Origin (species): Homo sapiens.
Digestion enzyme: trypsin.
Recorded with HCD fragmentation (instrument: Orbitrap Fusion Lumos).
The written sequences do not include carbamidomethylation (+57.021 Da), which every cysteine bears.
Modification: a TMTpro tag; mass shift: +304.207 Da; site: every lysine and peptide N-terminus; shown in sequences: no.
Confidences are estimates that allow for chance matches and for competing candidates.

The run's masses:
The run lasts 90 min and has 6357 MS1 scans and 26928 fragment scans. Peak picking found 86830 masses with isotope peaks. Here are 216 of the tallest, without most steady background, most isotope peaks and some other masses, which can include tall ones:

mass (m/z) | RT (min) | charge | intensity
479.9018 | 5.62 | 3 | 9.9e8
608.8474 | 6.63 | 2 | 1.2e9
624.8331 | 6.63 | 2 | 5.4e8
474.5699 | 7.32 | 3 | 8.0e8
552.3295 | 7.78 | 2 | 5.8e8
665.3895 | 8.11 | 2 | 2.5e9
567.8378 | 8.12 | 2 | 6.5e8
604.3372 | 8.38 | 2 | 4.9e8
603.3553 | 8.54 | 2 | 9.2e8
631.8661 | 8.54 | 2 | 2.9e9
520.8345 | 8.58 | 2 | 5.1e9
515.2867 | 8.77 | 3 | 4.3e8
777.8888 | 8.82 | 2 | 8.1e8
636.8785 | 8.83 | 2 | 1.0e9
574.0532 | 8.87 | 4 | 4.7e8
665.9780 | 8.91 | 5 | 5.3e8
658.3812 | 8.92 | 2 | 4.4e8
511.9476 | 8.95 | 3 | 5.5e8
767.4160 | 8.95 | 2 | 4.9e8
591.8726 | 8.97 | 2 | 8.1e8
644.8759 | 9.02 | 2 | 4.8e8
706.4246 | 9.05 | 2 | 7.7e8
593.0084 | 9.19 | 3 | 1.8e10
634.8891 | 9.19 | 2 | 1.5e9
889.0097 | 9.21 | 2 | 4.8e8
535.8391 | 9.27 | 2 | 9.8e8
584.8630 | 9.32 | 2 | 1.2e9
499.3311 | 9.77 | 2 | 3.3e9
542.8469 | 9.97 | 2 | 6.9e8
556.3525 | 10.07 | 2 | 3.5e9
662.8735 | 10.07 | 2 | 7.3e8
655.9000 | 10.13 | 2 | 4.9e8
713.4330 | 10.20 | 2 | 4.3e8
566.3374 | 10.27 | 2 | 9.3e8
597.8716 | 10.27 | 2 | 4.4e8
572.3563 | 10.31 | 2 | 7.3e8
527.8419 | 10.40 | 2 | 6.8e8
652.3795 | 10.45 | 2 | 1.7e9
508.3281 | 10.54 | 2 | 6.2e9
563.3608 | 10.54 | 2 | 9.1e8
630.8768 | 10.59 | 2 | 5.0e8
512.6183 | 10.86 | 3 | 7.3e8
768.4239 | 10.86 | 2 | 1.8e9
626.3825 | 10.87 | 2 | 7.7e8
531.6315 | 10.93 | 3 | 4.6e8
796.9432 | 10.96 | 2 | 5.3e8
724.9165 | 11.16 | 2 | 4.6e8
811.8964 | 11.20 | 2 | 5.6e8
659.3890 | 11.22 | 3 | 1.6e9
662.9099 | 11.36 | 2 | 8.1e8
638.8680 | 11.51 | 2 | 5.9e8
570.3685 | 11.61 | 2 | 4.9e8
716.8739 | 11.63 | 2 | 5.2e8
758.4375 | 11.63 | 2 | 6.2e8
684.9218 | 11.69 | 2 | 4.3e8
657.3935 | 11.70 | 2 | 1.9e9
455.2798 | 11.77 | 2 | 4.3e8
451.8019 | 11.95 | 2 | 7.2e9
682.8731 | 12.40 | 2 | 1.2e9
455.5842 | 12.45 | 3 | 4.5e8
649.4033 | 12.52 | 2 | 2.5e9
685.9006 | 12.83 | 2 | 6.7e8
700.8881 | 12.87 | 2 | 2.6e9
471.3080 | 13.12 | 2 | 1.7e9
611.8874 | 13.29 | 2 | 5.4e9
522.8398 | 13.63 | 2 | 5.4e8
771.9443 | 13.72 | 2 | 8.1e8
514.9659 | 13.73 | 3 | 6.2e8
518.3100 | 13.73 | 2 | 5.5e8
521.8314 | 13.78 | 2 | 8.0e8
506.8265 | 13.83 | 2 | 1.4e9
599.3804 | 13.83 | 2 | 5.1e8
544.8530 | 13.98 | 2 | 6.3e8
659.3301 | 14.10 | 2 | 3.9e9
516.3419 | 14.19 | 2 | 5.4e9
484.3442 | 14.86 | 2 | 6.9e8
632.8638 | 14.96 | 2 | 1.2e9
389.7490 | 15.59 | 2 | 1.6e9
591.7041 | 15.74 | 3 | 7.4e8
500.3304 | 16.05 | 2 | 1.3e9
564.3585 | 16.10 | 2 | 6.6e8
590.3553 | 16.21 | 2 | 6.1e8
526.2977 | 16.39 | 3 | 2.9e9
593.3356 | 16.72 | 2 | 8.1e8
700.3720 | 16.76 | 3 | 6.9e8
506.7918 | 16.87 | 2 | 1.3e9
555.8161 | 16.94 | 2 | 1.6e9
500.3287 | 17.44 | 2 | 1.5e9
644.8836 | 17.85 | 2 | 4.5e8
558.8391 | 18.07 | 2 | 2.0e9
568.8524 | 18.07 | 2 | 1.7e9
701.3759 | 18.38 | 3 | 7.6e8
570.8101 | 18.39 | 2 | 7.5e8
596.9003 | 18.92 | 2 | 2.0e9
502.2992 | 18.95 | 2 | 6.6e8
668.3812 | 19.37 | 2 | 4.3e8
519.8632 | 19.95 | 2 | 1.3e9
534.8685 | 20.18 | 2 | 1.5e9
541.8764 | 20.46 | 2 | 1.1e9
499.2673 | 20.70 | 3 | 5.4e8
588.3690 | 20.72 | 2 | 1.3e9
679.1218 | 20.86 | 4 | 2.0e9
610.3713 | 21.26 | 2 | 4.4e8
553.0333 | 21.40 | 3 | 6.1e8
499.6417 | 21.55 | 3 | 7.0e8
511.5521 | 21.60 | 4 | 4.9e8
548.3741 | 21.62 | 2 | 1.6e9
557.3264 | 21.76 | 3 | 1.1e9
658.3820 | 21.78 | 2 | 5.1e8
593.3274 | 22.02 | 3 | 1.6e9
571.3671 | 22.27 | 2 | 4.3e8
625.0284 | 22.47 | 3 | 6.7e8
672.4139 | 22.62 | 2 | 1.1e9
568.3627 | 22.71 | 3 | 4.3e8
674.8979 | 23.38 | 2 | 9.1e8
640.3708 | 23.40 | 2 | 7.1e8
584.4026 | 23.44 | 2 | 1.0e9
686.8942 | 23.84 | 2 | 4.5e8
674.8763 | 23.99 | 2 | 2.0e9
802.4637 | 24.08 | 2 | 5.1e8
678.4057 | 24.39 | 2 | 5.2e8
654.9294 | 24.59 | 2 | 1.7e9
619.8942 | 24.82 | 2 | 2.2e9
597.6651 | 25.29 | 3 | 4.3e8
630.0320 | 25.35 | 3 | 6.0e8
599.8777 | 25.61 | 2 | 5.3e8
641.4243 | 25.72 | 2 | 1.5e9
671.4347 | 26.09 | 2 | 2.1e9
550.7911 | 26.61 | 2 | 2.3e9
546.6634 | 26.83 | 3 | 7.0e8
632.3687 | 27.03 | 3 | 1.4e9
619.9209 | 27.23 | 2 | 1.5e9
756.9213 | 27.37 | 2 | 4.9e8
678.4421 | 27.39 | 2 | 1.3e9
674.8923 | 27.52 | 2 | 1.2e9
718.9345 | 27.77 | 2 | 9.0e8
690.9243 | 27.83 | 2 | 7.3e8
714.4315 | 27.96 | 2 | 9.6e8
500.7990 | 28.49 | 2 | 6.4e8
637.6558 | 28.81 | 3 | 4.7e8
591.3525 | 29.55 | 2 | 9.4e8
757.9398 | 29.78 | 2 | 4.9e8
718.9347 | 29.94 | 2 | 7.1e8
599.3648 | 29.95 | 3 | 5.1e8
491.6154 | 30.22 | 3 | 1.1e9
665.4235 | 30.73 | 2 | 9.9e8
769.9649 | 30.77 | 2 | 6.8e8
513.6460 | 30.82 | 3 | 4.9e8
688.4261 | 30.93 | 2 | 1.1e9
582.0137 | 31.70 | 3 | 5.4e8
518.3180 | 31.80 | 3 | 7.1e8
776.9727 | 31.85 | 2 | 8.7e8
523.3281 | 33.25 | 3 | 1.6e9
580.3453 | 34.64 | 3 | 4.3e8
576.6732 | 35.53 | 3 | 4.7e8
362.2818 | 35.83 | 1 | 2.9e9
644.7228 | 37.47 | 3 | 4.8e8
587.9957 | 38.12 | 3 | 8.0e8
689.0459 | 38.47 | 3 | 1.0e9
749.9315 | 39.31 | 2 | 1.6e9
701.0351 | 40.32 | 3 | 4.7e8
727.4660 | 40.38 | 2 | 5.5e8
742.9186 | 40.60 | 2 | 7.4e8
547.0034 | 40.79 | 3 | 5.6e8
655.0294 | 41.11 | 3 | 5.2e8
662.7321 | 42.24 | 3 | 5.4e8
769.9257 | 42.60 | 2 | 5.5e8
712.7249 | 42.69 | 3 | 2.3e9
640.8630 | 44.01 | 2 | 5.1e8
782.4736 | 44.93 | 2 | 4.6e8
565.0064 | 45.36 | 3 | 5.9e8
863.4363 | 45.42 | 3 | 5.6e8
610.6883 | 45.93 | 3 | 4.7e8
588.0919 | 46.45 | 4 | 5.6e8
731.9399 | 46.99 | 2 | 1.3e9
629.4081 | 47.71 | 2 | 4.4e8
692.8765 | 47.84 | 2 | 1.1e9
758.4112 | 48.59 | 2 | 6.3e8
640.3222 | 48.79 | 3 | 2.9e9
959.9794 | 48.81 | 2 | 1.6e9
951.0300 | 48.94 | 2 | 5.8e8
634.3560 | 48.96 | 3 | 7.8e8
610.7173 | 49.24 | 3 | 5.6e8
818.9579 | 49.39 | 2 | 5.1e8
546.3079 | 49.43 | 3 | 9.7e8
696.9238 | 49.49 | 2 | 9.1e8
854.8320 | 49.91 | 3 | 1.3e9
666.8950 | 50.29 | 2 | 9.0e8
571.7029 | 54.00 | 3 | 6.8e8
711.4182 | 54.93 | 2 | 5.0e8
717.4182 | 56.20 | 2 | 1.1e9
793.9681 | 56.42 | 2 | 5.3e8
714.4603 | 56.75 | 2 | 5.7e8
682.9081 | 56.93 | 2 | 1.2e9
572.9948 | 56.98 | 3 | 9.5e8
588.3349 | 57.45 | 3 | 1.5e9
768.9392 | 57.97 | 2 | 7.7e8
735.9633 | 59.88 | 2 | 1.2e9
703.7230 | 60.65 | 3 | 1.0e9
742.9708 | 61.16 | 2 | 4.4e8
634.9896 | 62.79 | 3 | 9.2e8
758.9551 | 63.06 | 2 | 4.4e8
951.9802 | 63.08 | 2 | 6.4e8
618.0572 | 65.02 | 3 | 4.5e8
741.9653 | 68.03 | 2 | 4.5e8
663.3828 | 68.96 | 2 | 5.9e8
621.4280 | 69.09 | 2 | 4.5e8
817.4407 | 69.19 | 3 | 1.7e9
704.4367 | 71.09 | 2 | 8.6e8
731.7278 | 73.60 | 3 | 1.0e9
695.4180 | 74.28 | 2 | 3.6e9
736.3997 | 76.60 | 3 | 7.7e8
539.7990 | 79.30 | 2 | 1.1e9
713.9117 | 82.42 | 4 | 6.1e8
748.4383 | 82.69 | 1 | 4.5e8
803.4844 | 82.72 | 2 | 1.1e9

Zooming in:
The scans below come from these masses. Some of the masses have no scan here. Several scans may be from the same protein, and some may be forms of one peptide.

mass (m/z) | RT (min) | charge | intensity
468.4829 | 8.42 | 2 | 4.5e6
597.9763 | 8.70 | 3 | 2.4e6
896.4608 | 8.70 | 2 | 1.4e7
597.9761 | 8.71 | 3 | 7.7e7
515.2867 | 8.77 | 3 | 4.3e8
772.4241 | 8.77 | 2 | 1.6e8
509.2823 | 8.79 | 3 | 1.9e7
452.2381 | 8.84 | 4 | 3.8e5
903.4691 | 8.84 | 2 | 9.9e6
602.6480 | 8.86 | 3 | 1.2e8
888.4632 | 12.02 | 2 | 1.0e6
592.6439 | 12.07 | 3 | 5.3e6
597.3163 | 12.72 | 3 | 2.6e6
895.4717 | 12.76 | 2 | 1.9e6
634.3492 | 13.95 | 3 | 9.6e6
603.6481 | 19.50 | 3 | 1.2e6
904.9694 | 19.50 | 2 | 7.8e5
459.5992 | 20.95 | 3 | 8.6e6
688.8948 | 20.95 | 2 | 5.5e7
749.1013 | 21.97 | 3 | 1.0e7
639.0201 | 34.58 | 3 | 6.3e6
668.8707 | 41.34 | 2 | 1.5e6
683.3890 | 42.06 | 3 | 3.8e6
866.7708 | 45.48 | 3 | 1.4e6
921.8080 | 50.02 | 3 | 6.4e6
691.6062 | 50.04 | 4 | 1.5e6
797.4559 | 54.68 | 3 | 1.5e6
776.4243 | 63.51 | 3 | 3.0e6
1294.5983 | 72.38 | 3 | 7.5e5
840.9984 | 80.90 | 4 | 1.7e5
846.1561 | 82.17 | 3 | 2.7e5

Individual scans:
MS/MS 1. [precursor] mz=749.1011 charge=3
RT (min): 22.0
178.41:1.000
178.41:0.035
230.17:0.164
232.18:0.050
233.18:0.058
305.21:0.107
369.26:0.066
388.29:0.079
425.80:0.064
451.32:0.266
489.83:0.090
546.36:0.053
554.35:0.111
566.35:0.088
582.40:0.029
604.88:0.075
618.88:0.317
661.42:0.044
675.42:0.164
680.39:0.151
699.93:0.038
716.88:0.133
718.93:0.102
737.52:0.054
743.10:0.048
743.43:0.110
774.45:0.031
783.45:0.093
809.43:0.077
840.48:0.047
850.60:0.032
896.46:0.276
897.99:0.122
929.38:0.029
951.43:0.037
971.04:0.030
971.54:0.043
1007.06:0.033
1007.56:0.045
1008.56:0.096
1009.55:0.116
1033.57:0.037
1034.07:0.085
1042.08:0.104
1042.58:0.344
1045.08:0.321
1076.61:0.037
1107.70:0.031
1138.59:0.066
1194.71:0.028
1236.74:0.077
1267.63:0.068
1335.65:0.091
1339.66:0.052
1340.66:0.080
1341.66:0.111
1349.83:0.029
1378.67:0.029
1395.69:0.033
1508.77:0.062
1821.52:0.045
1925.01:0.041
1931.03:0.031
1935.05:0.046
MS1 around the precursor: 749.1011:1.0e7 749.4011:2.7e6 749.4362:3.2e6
Peptide candidates:
#1 KLQEELSENDK | 0.99
Identified fragments: 305.21 is tag ion | 369.26 is b1^2 | 425.80 is b2^2 | 451.32 is y1 | 489.83 is b3^2 | 554.35 is b4^2 | 566.35 is y2 | 618.88 is b5^2 | 675.42 is b6^2 | 680.39 is y3 | 718.93 is b7^2 | 737.52 is b1 | 743.10 is precursor-H2O^3 | 743.43 is precursor-NH3^3 | 774.45 is b8-H2O^2 | 783.45 is b8^2 | 809.43 is y4 | 840.48 is b9^2 | 850.60 is b2 | 896.46 is y5 | 897.99 is b10^2 | 1009.55 is y6 | 1107.70 is b4 | 1138.59 is y7 | 1236.74 is b5 | 1267.63 is y8 | 1349.83 is b6 | 1378.67 is y9-NH3 | 1395.69 is y9 | 1508.77 is y10

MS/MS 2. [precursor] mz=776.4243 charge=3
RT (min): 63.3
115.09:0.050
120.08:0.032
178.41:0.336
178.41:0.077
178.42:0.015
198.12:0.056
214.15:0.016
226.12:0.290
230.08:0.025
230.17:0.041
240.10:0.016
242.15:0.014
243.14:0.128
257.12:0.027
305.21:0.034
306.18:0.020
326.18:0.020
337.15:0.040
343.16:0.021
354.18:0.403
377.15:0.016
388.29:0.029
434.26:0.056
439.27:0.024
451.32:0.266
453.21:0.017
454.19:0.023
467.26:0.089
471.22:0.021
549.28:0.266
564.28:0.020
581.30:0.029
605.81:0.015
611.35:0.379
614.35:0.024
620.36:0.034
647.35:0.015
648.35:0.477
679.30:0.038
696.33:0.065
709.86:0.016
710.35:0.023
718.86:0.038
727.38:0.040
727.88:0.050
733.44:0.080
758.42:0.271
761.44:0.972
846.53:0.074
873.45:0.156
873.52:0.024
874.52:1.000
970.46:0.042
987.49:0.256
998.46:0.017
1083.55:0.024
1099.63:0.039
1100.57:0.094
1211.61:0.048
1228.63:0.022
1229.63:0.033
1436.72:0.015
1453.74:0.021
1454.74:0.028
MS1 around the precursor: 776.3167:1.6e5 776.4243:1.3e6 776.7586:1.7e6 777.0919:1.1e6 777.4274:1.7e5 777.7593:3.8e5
Peptide candidates:
#1 EDVLLPQQLNDFCK | 0.99
Identified fragments: 120.08 is immonium F | 198.12 is int. PQ-CO | 214.15 is int. QL-CO | 226.12 is int. PQ | 230.08 is int. ND | 242.15 is int. QL | 257.12 is int. QQ | 305.21 is tag ion | 306.18 is y2^2 | 343.16 is int. LND | 354.18 is int. PQQ | 377.15 is int. NDF | 434.26 is b1 | 451.32 is y1 | 467.26 is int. LPQQ | 471.22 is int. QLND | 549.28 is b2 | 581.30 is int. PQQLN | 605.81 is y7-H2O^2 | 611.35 is y2 | 620.36 is a3 | 648.35 is b3 | 696.33 is int. PQQLND | 718.86 is y9-NH3^2 | 727.38 is y9^2 | 727.88 is y9^2 M+1 | 733.44 is a4 | 758.42 is y3 | 761.44 is b4 | 846.53 is a5 | 873.45 is y4 | 874.52 is b5 | 970.46 is y5-NH3 | 987.49 is y5 | 1083.55 is y6-NH3 | 1099.63 is b7 | 1100.57 is y6 | 1211.61 is y7-NH3 | 1228.63 is y7 | 1436.72 is y9-NH3 | 1453.74 is y9 | 1454.74 is y9 M+1

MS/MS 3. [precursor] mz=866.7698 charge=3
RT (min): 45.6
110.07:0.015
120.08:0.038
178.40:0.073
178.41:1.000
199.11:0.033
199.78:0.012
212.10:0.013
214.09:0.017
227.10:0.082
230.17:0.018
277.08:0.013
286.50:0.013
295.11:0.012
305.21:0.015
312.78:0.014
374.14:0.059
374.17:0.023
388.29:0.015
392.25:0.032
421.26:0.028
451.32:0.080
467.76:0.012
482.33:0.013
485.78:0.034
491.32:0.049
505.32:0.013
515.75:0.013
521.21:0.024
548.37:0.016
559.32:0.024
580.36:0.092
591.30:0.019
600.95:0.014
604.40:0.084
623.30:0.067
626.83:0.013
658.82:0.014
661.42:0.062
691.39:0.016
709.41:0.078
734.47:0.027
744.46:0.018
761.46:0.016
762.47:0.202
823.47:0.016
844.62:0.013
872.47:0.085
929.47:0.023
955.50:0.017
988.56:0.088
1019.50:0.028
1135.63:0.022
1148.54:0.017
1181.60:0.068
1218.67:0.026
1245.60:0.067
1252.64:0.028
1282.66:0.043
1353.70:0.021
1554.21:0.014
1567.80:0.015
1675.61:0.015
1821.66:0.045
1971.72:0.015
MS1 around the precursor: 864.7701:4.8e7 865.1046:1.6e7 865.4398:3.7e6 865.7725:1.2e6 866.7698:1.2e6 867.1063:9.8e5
Peptide candidates:
#1 SVIGTPEFM[+15.9949]APEM[+15.9949]YEEK | 0.99
Identified fragments: 120.08 is immonium F | 305.21 is tag ion | 374.14 is int. PEM[+15.9949] | 374.17 is int. PEF | 392.25 is b1 | 451.32 is y1 | 491.32 is b2 | 521.21 is int. PEFM[+15.9949] | 580.36 is y2 | 591.30 is y7-CH4SO^2 | 604.40 is b3 | 623.30 is y7^2 | 658.82 is y8^2 | 661.42 is b4 | 691.39 is y3-H2O | 709.41 is y3 | 734.47 is a5 | 744.46 is b5-H2O | 762.47 is b5 | 872.47 is y4 | 955.50 is y5-CH4SO | 988.56 is b7 | 1019.50 is y5 | 1135.63 is b8 | 1148.54 is y6 | 1181.60 is y7-CH4SO | 1218.67 is b9-CH4SO | 1245.60 is y7 | 1252.64 is y8-CH4SO | 1282.66 is b9 | 1353.70 is b10

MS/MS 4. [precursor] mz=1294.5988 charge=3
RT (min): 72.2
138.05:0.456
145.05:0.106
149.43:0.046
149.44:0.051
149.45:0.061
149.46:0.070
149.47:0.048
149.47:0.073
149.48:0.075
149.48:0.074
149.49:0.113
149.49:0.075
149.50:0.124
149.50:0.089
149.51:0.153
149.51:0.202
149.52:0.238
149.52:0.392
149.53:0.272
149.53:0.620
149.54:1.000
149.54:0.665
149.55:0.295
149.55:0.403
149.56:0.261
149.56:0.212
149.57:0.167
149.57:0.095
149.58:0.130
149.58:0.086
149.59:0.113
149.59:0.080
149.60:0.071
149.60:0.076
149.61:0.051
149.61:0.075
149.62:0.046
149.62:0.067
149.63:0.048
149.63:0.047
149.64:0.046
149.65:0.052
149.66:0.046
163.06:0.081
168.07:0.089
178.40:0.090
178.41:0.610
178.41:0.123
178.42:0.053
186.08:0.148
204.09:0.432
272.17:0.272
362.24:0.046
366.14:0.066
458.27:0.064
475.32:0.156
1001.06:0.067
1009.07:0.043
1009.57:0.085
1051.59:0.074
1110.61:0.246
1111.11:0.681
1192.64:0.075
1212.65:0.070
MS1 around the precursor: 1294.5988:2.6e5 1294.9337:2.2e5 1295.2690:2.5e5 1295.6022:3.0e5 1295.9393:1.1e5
Peptide candidates:
#1 GLPSLTSVSWN[+1864.6342]ISVPR | 0.90
Identified fragments: 138.05 is ox HexNAc fragment | 168.07 is ox HexNAc-2H2O | 186.08 is ox HexNAc-H2O | 204.09 is ox HexNAc | 272.17 is y2 | 362.24 is b1 | 366.14 is ox HexHexNAc | 458.27 is y4 | 475.32 is b2 | 1009.07 is Y0^2 | 1009.57 is Y0^2 M+1 | 1110.61 is Y1^2

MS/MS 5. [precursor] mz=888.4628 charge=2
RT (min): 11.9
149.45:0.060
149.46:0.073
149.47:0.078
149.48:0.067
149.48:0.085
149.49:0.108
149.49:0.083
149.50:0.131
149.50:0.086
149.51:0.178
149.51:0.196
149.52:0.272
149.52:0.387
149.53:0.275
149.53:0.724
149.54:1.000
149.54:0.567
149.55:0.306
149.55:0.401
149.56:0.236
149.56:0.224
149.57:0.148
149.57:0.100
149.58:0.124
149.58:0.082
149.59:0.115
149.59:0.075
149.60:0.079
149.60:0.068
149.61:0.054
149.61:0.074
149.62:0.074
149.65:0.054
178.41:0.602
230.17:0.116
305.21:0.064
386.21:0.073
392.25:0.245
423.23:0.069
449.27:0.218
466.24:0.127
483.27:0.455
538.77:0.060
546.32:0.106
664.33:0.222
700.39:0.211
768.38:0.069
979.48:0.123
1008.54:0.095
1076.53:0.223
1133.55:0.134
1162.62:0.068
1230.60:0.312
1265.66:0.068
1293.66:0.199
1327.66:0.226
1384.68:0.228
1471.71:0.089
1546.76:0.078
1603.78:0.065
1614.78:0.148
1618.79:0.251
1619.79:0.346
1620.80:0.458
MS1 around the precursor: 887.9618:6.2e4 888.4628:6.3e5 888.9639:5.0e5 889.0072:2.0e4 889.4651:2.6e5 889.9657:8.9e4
Peptide candidates:
#1 SGPPGPPGGPGMPPGGR | 0.99
Identified fragments: 305.21 is tag ion | 386.21 is y4 | 392.25 is b1 | 449.27 is b2 | 466.24 is y5-NH3 | 483.27 is y5 | 538.77 is y12^2 | 546.32 is b3 | 664.33 is y15^2 | 700.39 is b5 | 768.38 is y8 | 979.48 is y11 | 1008.54 is b9 | 1076.53 is y12 | 1133.55 is y13 | 1162.62 is b11 | 1230.60 is y14 | 1265.66 is a12 | 1293.66 is b12 | 1327.66 is y15 | 1384.68 is y16

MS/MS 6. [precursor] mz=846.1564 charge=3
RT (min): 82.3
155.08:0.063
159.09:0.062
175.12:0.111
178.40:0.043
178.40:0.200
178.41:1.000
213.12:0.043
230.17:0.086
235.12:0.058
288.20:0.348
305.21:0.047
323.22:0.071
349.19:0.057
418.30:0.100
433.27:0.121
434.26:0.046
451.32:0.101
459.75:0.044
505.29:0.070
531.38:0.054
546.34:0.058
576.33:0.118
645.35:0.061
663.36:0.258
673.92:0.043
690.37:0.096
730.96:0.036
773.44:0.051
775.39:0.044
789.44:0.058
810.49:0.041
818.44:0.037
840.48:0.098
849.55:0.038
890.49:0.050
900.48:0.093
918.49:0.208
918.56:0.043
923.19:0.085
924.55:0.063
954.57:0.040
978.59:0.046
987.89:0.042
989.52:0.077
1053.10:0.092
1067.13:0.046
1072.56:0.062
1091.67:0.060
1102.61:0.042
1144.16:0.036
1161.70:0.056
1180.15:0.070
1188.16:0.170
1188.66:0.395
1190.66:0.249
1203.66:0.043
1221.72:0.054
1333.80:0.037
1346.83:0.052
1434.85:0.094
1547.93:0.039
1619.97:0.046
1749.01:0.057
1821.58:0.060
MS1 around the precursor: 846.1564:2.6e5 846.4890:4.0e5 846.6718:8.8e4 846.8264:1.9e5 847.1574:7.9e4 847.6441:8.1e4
Peptide candidates:
#1 QQEVEAITLELEELKR | 0.99
Identified fragments: 175.12 is y1 | 305.21 is tag ion | 433.27 is b1 | 546.34 is y6^2 | 690.37 is b3 | 789.44 is b4 | 840.48 is precursor-NH3^3 | 849.55 is y4 | 890.49 is a5 | 900.48 is b5-H2O | 918.49 is b5 | 978.59 is y5 | 989.52 is b6 | 1091.67 is y6 | 1102.61 is b7 | 1203.66 is b8 | 1333.80 is y8 | 1434.85 is y9 | 1547.93 is y10

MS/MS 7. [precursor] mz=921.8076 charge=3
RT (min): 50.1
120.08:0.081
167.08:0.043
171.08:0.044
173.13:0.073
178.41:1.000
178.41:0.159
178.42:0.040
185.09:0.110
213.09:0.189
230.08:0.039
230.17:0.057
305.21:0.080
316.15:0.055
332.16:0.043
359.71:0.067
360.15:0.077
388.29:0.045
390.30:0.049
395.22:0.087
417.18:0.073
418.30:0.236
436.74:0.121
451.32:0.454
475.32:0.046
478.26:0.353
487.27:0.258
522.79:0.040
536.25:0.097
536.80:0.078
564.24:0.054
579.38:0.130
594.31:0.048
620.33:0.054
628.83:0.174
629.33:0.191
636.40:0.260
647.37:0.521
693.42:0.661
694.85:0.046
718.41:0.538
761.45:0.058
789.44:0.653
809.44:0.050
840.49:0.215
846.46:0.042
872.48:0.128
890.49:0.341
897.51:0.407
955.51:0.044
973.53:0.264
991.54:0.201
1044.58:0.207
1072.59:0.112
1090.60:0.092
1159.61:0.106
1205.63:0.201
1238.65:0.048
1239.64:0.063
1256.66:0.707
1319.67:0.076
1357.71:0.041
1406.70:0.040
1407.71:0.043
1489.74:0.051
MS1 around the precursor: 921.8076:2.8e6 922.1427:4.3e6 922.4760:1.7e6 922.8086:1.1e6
Peptide candidates:
#1 IGGDAATTVN[+0.9840]NSTPDFGFGGQK | 0.95
Identified fragments: 120.08 is immonium F | 185.09 is int. PD-CO | 213.09 is int. PD | 230.08 is int. N[+0.9840]N | 305.21 is tag ion | 316.15 is int. TVN[+0.9840] | 360.15 is int. PDF | 390.30 is a1 | 417.18 is int. PDFG | 418.30 is b1 | 451.32 is y1 | 475.32 is b2 | 522.79 is y7^2 | 564.24 is int. PDFGF | 579.38 is y2 | 628.83 is y9^2 | 629.33 is y9^2 M+1 | 636.40 is y3 | 647.37 is b4 | 693.42 is y4 | 718.41 is b5 | 761.45 is a6 | 789.44 is b6 | 840.49 is y5 | 872.48 is b7-H2O | 890.49 is b7 | 897.51 is y6 | 973.53 is b8-H2O | 991.54 is b8 | 1044.58 is y7 | 1072.59 is b9-H2O | 1090.60 is b9 | 1159.61 is y8 | 1205.63 is b10 | 1238.65 is y9-H2O | 1239.64 is y9-NH3 | 1256.66 is y9 | 1319.67 is b11 | 1357.71 is y10 | 1406.70 is b12 | 1407.71 is b12 M+1 | 1489.74 is b13-H2O

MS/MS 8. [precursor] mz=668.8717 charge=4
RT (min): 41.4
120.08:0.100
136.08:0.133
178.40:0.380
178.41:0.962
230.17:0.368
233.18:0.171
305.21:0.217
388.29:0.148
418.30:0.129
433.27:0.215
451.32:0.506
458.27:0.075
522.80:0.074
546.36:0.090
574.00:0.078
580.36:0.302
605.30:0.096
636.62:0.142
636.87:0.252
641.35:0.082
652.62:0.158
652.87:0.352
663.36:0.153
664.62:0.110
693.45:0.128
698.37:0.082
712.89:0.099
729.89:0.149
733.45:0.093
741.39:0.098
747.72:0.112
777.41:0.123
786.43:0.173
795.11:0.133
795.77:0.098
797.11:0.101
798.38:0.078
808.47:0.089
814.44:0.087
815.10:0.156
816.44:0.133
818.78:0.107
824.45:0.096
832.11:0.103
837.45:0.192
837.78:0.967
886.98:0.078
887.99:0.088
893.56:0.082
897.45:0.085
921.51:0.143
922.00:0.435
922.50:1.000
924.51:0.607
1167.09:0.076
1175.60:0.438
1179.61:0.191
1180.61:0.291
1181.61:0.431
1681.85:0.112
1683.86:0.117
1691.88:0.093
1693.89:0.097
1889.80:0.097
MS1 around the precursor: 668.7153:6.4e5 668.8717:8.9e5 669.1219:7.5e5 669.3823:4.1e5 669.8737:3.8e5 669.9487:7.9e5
Peptide candidates:
#1 LNYEENKEESLLEK with a sodium ion in place of a proton (+21.982 Da) (unlocalised) | 0.40
#2 another sequence or form | 0.60
Identified fragments: 136.08 is immonium Y | 305.21 is tag ion | 418.30 is b1 | 451.32 is y1 | 522.80 is y6^2 | 574.00 is y9^3 | 580.36 is y2 | 664.62 is precursor-NH3^4 | 693.45 is y3 | 824.45 is b4 | 893.56 is y5

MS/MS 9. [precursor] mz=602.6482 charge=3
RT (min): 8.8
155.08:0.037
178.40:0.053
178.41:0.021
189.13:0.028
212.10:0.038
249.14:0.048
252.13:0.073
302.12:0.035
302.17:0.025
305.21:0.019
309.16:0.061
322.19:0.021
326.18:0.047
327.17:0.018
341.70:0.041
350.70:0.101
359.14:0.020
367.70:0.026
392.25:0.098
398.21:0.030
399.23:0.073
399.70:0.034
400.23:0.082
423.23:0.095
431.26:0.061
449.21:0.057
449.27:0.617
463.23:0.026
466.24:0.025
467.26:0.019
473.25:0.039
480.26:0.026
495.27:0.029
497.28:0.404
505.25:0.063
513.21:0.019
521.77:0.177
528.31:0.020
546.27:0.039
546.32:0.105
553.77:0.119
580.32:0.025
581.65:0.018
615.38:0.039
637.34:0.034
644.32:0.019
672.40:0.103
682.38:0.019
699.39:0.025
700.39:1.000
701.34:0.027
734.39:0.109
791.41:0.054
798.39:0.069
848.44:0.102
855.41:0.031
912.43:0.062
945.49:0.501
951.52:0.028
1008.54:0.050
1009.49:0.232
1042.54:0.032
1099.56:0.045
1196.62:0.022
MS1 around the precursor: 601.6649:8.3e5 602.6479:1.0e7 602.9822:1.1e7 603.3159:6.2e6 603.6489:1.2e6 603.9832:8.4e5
Compared with scan 5, the neutral mass is about 30.01 Da heavier. Recurring here: scan 5's b1, b2, b3, b5 and b9. Moved by the same mass, divided by the ion's charge: scan 5's y8 to 798.39, y11 to 1009.49, y12^2 to 553.77.
Peptide candidates:
#1 SGPPGPPGGPGM[+15.9949]PPGGR[+14.0157] | 0.90
Identified fragments: 155.08 is int. GP | 189.13 is y1 | 212.10 is int. PGG | 249.14 is y5^2 | 252.13 is int. GPP | 302.12 is int. PGM[+15.9949] | 305.21 is tag ion | 309.16 is int. GPPG | 359.14 is int. GPGM[+15.9949] | 367.70 is y8-CH4SO^2 | 392.25 is b1 | 399.70 is y8^2 | 400.23 is y4 | 431.26 is b2-H2O | 449.27 is b2 | 463.23 is int. PGPPGG | 473.25 is y11-CH4SO^2 | 480.26 is y5-NH3 | 497.28 is y5 | 505.25 is y11^2 | 513.21 is int. PGGPGM[+15.9949] | 521.77 is y12-CH4SO^2 | 528.31 is b3-H2O | 546.32 is b3 | 553.77 is y12^2 | 580.32 is y6-CH4SO | 637.34 is y7-CH4SO | 644.32 is y6 | 672.40 is a5 | 682.38 is b5-H2O | 700.39 is b5 | 701.34 is y7 | 734.39 is y8-CH4SO | 791.41 is y9-CH4SO | 798.39 is y8 | 848.44 is y10-CH4SO | 855.41 is y9 | 912.43 is y10 | 945.49 is y11-CH4SO | 951.52 is b8 | 1008.54 is b9 | 1009.49 is y11 | 1042.54 is y12-CH4SO | 1099.56 is y13-CH4SO | 1196.62 is y14-CH4SO

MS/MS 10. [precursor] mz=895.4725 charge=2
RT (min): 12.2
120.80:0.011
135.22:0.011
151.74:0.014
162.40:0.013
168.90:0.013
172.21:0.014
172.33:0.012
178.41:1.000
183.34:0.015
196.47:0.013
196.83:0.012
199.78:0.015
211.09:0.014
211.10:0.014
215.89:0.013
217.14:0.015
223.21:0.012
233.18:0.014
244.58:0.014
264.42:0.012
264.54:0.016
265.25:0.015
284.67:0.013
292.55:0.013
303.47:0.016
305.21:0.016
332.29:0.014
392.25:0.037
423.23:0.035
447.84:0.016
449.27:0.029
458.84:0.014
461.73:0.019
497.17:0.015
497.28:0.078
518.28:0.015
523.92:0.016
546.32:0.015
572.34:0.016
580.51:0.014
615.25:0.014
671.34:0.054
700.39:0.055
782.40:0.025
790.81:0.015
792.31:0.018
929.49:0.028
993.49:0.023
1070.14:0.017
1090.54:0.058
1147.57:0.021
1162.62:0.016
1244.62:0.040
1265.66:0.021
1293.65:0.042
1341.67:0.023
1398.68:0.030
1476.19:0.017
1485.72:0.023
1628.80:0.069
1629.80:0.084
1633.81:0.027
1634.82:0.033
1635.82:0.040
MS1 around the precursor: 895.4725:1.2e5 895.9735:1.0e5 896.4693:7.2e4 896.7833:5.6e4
Against scan 5, the neutral mass is about 14.02 Da heavier. Shared peaks include that scan's b1, b2, b3, b5, b11 and b12. Moved by the same mass: that scan's y5 to 497.28, y8 to 782.40, y11 to 993.49, y12 to 1090.54, y13 to 1147.57.
Peptide candidates:
#1 SGPPGPPGGPGMPPGGR[+14.0157] | 0.85
#2 another sequence or form | 0.15
Identified fragments: 305.21 is tag ion | 392.25 is b1 | 449.27 is b2 | 497.28 is y5 | 546.32 is b3 | 671.34 is y15^2 | 700.39 is b5 | 782.40 is y8 | 993.49 is y11 | 1090.54 is y12 | 1147.57 is y13 | 1162.62 is b11 | 1244.62 is y14 | 1265.66 is a12 | 1293.65 is b12 | 1341.67 is y15 | 1398.68 is y16

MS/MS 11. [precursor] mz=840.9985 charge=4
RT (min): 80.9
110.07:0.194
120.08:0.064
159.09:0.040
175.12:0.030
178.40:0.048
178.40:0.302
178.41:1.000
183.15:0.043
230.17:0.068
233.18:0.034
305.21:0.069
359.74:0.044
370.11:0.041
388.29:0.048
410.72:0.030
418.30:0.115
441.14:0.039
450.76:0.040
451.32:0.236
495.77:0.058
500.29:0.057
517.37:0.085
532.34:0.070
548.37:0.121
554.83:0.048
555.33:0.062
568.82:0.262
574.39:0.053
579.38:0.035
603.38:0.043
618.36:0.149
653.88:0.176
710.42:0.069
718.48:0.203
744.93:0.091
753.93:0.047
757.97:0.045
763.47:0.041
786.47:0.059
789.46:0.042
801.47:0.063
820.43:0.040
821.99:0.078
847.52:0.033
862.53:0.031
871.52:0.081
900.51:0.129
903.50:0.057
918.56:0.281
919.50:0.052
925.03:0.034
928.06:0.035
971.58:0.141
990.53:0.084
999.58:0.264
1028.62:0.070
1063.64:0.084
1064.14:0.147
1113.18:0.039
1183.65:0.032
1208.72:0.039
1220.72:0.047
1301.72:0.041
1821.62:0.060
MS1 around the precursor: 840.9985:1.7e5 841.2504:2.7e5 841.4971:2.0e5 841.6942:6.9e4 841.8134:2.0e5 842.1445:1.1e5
Peptide candidates:
#1 LVGPDNVHVALSLVEYKPELQK | 0.99
Identified fragments: 110.07 is immonium H | 305.21 is tag ion | 418.30 is b1 | 451.32 is y1 | 517.37 is b2 | 568.82 is b8^2 | 574.39 is b3 | 579.38 is y2 | 618.36 is b9^2 | 653.88 is b10^2 | 710.42 is b11^2 | 744.93 is b12-H2O^2 | 753.93 is b12^2 | 786.47 is b5 | 801.47 is b13-H2O^2 | 821.99 is y8^2 | 871.52 is y9^2 | 900.51 is b6 | 918.56 is y5 | 928.06 is y10^2 | 971.58 is y11^2 | 999.58 is b7 | 1063.64 is y13^2 | 1064.14 is y13^2 M+1 | 1113.18 is y14^2

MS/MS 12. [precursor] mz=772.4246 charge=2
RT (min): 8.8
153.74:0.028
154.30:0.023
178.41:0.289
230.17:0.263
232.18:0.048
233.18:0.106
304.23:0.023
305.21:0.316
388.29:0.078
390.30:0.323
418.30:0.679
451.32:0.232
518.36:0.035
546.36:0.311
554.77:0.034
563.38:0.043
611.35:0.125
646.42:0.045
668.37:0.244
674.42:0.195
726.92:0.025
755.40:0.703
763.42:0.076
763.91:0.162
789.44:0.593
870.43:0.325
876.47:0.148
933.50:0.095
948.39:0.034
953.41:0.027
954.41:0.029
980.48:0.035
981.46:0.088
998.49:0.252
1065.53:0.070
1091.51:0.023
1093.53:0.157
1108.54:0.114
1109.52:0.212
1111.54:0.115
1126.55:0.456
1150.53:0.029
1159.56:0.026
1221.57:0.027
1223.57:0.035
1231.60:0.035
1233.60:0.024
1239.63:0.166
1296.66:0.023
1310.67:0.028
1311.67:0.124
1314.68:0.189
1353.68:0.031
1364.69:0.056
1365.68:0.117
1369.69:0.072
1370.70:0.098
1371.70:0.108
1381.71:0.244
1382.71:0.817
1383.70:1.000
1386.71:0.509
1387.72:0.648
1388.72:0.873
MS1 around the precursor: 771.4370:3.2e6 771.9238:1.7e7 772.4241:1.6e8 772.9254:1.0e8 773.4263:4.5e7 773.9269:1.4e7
Peptide candidates:
#1 IQQDSGCK | 0.99
Identified fragments: 305.21 is tag ion | 390.30 is a1 | 418.30 is b1 | 451.32 is y1 | 518.36 is a2 | 546.36 is b2 | 554.77 is y7-H2O^2 | 611.35 is y2 | 646.42 is a3 | 668.37 is y3 | 674.42 is b3 | 755.40 is y4 | 763.42 is precursor-H2O^2 | 763.91 is precursor-NH3^2 | 789.44 is b4 | 870.43 is y5 | 876.47 is b5 | 933.50 is b6 | 980.48 is y6-H2O | 981.46 is y6-NH3 | 998.49 is y6 | 1065.53 is a7 | 1093.53 is b7 | 1108.54 is y7-H2O | 1109.52 is y7-NH3 | 1126.55 is y7

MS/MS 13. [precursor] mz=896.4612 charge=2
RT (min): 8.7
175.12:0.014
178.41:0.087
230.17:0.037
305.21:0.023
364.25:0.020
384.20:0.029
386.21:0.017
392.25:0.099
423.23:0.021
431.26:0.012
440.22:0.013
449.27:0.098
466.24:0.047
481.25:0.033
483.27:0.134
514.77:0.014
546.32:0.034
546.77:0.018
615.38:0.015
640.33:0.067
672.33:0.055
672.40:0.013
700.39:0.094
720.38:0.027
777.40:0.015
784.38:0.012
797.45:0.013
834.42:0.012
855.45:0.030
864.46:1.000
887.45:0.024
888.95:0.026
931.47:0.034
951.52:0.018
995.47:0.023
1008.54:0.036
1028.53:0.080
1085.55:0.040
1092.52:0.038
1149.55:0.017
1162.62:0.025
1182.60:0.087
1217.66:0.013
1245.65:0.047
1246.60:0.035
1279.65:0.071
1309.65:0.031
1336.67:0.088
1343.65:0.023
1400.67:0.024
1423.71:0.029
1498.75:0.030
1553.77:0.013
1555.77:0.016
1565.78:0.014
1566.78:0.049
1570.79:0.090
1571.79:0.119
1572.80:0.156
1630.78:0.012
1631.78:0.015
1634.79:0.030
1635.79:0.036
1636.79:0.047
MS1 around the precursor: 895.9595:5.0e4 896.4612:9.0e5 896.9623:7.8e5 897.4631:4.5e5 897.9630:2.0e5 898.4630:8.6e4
Relative to scan 9, this peptide measures about 14.01 Da lighter. The peaks in common include that scan's b1, b2, b3, b5, b8 and b9. Moved by the same mass: that scan's y1 to 175.12, y4 to 386.21, y5 to 483.27, y8 to 784.38, y11 to 995.47.
Peptide candidates:
#1 SGPPGPPGGPGM[+15.9949]PPGGR | 0.99
Identified fragments: 175.12 is y1 | 305.21 is tag ion | 364.25 is a1 | 386.21 is y4 | 392.25 is b1 | 431.26 is b2-H2O | 449.27 is b2 | 466.24 is y5-NH3 | 483.27 is y5 | 514.77 is y12-CH4SO^2 | 546.32 is b3 | 546.77 is y12^2 | 640.33 is y15-CH4SO^2 | 672.33 is y15^2 | 672.40 is a5 | 700.39 is b5 | 720.38 is y8-CH4SO | 777.40 is y9-CH4SO | 784.38 is y8 | 797.45 is b6 | 834.42 is y10-CH4SO | 864.46 is precursor-CH4SO^2 | 887.45 is precursor-H2O^2 | 931.47 is y11-CH4SO | 951.52 is b8 | 995.47 is y11 | 1008.54 is b9 | 1028.53 is y12-CH4SO | 1085.55 is y13-CH4SO | 1092.52 is y12 | 1149.55 is y13 | 1162.62 is b11 | 1182.60 is y14-CH4SO | 1245.65 is b12-CH4SO | 1246.60 is y14 | 1279.65 is y15-CH4SO | 1309.65 is b12 | 1336.67 is y16-CH4SO | 1343.65 is y15 | 1400.67 is y16

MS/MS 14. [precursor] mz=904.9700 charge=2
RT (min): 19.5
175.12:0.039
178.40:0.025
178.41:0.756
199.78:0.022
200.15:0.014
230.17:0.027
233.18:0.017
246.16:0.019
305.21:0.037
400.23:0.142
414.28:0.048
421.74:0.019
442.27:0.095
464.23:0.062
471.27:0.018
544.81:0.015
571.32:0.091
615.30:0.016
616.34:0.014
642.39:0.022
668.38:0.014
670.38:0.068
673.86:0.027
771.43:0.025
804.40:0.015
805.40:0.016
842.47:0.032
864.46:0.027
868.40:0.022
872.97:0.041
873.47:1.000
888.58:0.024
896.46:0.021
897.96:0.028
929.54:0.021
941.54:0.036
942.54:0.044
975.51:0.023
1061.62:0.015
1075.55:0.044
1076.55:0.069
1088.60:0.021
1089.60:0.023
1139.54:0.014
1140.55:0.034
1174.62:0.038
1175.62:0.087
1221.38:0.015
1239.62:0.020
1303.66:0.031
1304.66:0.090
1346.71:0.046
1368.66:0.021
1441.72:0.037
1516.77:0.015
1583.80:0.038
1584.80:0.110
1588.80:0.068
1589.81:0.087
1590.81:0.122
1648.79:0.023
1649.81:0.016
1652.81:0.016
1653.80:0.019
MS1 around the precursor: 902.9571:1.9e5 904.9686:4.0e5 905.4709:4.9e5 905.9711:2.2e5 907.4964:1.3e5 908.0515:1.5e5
Peptide candidates:
#1 HEVTAVFAADAM[+15.9949]AR | 0.99
Identified fragments: 175.12 is y1 | 246.16 is y2 | 305.21 is tag ion | 400.23 is y4-CH4SO | 414.28 is a1 | 442.27 is b1 | 464.23 is y4 | 544.81 is b7^2 | 571.32 is b2 | 642.39 is a3 | 670.38 is b3 | 771.43 is b4 | 804.40 is y8-CH4SO | 842.47 is b5 | 868.40 is y8 | 872.97 is precursor-CH4SO^2 | 896.46 is precursor-NH3^2 | 941.54 is b6 | 1075.55 is y11-CH4SO | 1088.60 is b7 | 1089.60 is b7 M+1 | 1139.54 is y11 | 1174.62 is y12-CH4SO | 1303.66 is y13-CH4SO

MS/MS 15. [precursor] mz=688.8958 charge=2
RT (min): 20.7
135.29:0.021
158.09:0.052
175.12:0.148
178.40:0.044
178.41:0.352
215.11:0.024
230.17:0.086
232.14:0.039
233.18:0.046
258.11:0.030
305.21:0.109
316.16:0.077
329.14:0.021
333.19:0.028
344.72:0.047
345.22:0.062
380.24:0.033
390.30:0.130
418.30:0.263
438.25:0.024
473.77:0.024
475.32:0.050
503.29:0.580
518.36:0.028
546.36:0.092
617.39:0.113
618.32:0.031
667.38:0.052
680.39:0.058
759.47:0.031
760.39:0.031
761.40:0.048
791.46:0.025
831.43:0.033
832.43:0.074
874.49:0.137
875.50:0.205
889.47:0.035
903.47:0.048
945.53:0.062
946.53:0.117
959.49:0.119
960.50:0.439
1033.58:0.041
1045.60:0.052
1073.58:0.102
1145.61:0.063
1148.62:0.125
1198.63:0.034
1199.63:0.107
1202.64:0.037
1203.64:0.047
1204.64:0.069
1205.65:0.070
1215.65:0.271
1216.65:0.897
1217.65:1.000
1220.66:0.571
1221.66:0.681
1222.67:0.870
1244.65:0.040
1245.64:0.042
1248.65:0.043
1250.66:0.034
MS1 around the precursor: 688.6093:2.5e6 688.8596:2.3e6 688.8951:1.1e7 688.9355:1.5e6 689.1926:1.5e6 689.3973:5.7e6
Peptide candidates:
#1 LGAAAADAVTGR | 0.99
Identified fragments: 158.09 is y1-NH3 | 175.12 is y1 | 215.11 is y2-NH3 | 232.14 is y2 | 258.11 is int. AAD | 305.21 is tag ion | 316.16 is y3-NH3 | 329.14 is int. AAAD | 333.19 is y3 | 390.30 is a1 | 418.30 is b1 | 475.32 is b2 | 503.29 is y5 | 518.36 is a3 | 546.36 is b3 | 617.39 is b4 | 618.32 is y6 | 759.47 is b6 | 760.39 is y8 | 831.43 is y9 | 874.49 is b7 | 945.53 is b8 | 959.49 is y11

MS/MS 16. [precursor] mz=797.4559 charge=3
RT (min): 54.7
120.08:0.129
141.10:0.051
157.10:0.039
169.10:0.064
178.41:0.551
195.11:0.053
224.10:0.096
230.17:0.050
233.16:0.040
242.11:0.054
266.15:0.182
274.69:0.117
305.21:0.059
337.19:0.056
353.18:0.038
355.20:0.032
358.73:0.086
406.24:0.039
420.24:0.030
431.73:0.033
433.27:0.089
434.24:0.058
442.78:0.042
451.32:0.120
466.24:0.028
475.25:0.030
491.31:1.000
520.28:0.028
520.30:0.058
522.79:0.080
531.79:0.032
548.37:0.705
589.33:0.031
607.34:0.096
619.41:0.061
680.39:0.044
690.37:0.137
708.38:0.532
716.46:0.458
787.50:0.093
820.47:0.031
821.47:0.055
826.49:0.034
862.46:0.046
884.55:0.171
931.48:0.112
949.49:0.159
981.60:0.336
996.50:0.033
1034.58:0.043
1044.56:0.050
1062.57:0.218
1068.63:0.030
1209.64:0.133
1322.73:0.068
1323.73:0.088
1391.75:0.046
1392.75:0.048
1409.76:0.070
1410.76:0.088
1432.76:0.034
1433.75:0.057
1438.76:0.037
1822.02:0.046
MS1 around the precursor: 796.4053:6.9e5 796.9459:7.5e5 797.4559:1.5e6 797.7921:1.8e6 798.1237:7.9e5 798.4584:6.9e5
Peptide candidates:
#1 QSSTPGSLFLSPPAPAPK | 0.99
Identified fragments: 120.08 is immonium F | 141.10 is int. PA-CO | 169.10 is int. PA | 195.11 is int. PP | 224.10 is int. PGS-H2O | 242.11 is int. PGS | 266.15 is int. PPA | 274.69 is y2^2 | 305.21 is tag ion | 337.19 is int. PAPA | 353.18 is int. SPPA | 355.20 is int. PGSL | 358.73 is y4^2 | 433.27 is b1 | 434.24 is int. PPAPA | 442.78 is y6^2 | 451.32 is y1 | 491.31 is y7^2 | 520.30 is b2 | 548.37 is y2 | 589.33 is b3-H2O | 607.34 is b3 | 619.41 is y3 | 680.39 is a4 | 690.37 is b4-H2O | 708.38 is b4 | 716.46 is y4 | 787.50 is y5 | 862.46 is b6 | 884.55 is y6 | 931.48 is b7-H2O | 949.49 is b7 | 981.60 is y7 | 1034.58 is a8 | 1044.56 is b8-H2O | 1062.57 is b8 | 1068.63 is y8 | 1209.64 is b9 | 1322.73 is b10 | 1323.73 is b10 M+1 | 1391.75 is b11-H2O | 1392.75 is b11-H2O M+1 | 1409.76 is b11 | 1410.76 is b11 M+1

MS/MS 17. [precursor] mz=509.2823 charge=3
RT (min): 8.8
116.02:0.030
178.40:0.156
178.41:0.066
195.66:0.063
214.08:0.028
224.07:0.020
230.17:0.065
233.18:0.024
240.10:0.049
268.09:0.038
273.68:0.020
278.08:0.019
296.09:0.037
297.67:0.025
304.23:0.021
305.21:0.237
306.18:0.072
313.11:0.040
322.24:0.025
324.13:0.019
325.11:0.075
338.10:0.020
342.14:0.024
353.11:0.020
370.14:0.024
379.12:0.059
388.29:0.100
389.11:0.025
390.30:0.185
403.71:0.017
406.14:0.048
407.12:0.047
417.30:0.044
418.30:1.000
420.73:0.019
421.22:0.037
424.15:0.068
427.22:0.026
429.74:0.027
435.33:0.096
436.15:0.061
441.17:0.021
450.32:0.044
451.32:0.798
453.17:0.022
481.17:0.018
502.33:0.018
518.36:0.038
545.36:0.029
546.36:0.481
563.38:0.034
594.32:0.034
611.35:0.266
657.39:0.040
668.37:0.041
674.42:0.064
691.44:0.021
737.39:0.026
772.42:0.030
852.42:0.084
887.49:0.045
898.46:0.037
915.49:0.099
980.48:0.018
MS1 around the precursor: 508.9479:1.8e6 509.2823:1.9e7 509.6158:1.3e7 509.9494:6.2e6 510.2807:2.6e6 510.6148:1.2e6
Relative to scan 12, this peptide measures about 18.01 Da lighter. Shared peaks include that scan's b1, b2, b3, y1, y2 and y3. Moved by the same mass: that scan's b6 to 915.49, y4 to 737.39, y5 to 852.42, y6 to 980.48.
Peptide candidates:
#1 IQQDS[-18.0106]GCK | 0.75
#2 IQQD[-18.0106]SGCK | 0.15
Identified fragments, taking the likeliest candidate: 297.67 is y2-NH3^2 | 305.21 is tag ion | 306.18 is y2^2 | 313.11 is int. QDS[-18.0106] | 370.14 is int. QDS[-18.0106]G | 390.30 is a1 | 418.30 is b1 | 441.17 is int. QQDS[-18.0106] | 451.32 is y1 | 518.36 is a2 | 546.36 is b2 | 594.32 is y2-NH3 | 611.35 is y2 | 657.39 is b3-NH3 | 668.37 is y3 | 674.42 is b3 | 737.39 is y4 | 772.42 is b4-NH3 | 852.42 is y5 | 887.49 is a6 | 898.46 is b6-NH3 | 915.49 is b6 | 980.48 is y6

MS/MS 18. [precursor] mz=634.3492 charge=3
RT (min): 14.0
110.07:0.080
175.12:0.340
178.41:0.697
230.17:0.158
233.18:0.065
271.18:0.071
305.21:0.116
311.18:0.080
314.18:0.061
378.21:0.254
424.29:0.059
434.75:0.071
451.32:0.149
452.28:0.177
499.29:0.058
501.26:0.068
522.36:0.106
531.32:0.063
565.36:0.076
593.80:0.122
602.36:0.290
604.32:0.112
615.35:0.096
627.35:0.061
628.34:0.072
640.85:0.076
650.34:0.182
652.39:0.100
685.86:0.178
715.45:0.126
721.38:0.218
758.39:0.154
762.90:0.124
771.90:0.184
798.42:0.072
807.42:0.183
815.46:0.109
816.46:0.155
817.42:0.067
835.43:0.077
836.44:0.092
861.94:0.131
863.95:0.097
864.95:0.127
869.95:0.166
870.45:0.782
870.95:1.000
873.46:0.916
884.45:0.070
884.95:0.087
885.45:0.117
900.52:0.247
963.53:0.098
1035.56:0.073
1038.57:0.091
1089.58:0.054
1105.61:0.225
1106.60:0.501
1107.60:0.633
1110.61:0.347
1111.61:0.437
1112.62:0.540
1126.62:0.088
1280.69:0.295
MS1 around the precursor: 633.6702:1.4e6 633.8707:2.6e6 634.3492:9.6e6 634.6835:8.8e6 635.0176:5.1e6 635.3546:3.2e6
Peptide candidates:
#1 CRPGPEGQLAATALR | 0.99
Identified fragments: 175.12 is y1 | 271.18 is y2-NH3 | 305.21 is tag ion | 311.18 is b2^2 | 501.26 is b6^2 | 531.32 is y5 | 593.80 is b8^2 | 602.36 is y6 | 604.32 is b2-NH3 | 628.34 is precursor-H2O^3 | 640.85 is y13^2 | 650.34 is b9^2 | 685.86 is b10^2 | 715.45 is y7 | 721.38 is b11^2 | 758.39 is b4-NH3 | 762.90 is b12-H2O^2 | 771.90 is b12^2 | 798.42 is b13-H2O^2 | 807.42 is b13^2 | 900.52 is y9 | 1126.62 is y11 | 1280.69 is y13

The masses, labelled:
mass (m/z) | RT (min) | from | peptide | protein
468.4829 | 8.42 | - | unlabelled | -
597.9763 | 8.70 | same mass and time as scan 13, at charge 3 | SGPPGPPGGPGM[+15.9949]PPGGR | KHSRP
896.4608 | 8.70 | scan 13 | SGPPGPPGGPGM[+15.9949]PPGGR | KHSRP
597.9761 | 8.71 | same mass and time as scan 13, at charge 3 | SGPPGPPGGPGM[+15.9949]PPGGR | KHSRP
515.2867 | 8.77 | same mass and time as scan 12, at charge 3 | IQQDSGCK | KHSRP
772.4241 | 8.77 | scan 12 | IQQDSGCK | KHSRP
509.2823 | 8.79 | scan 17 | IQQDS[-18.0106]GCK (site uncertain) | KHSRP
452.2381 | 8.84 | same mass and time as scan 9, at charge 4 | SGPPGPPGGPGM[+15.9949]PPGGR[+14.0157] | KHSRP
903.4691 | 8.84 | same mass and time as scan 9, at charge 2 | SGPPGPPGGPGM[+15.9949]PPGGR[+14.0157] | KHSRP
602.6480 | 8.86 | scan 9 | SGPPGPPGGPGM[+15.9949]PPGGR[+14.0157] | KHSRP
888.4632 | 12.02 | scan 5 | SGPPGPPGGPGMPPGGR | KHSRP
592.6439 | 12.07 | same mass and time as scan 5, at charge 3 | SGPPGPPGGPGMPPGGR | KHSRP
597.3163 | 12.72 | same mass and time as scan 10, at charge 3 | SGPPGPPGGPGMPPGGR[+14.0157] | KHSRP
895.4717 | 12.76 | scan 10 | SGPPGPPGGPGMPPGGR[+14.0157] | KHSRP
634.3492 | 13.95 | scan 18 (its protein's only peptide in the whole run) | CRPGPEGQLAATALR | ARHGEF1 (rests on one peptide)
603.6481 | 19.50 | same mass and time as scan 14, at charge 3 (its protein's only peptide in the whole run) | HEVTAVFAADAM[+15.9949]AR | ILVBL (rests on one peptide)
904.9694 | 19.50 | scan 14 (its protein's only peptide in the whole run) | HEVTAVFAADAM[+15.9949]AR | ILVBL (rests on one peptide)
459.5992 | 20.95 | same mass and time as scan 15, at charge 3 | LGAAAADAVTGR | WNK1
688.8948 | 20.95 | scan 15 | LGAAAADAVTGR | WNK1
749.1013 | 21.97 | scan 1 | KLQEELSENDK | SMC2
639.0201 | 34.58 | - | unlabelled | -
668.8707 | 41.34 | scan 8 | LNYEENKEESLLEK with a sodium ion in place of a proton (+21.982 Da) (unlocalised) (only a guess) | SMC2, if the peptide is right
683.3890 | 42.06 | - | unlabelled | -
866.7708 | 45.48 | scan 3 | SVIGTPEFM[+15.9949]APEM[+15.9949]YEEK | WNK1 (or a close relative)
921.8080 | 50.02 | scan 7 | IGGDAATTVN[+0.9840]NSTPDFGFGGQK | KHSRP
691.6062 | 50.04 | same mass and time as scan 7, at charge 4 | IGGDAATTVN[+0.9840]NSTPDFGFGGQK | KHSRP
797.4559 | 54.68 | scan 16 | QSSTPGSLFLSPPAPAPK | WNK1
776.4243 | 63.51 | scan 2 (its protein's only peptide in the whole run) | EDVLLPQQLNDFCK | SERGEF (rests on one peptide)
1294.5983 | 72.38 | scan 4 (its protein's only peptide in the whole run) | GLPSLTSVSWN[+1864.6342]ISVPR | CDCP1 (rests on one peptide)
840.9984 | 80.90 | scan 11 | LVGPDNVHVALSLVEYKPELQK | SMC2
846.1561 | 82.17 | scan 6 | QQEVEAITLELEELKR | SMC2

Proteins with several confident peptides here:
- Scans 1, 6 and 11: 3 peptides of Structural maintenance of chromosomes protein 2 (SMC2, O95347). These scans cover residues 262-272, 597-618 and 816-831 of its 1197 residues. Scan 8 may belong here too.
- Scans 3, 15 and 16: 3 peptides of Serine/threonine-protein kinase WNK1 (WNK1, Q9H4A3). These scans cover residues 9-26, 39-50 and 382-398 of its 2382 residues. 1 of the peptides could also come from a close relative.
- Scans 5, 7, 9, 10, 12, 13 and 17: 3 peptides of Far upstream element-binding protein 2 (KHSRP, Q92945). These scans cover residues 88-109, 170-177 and 395-411 of its 711 residues.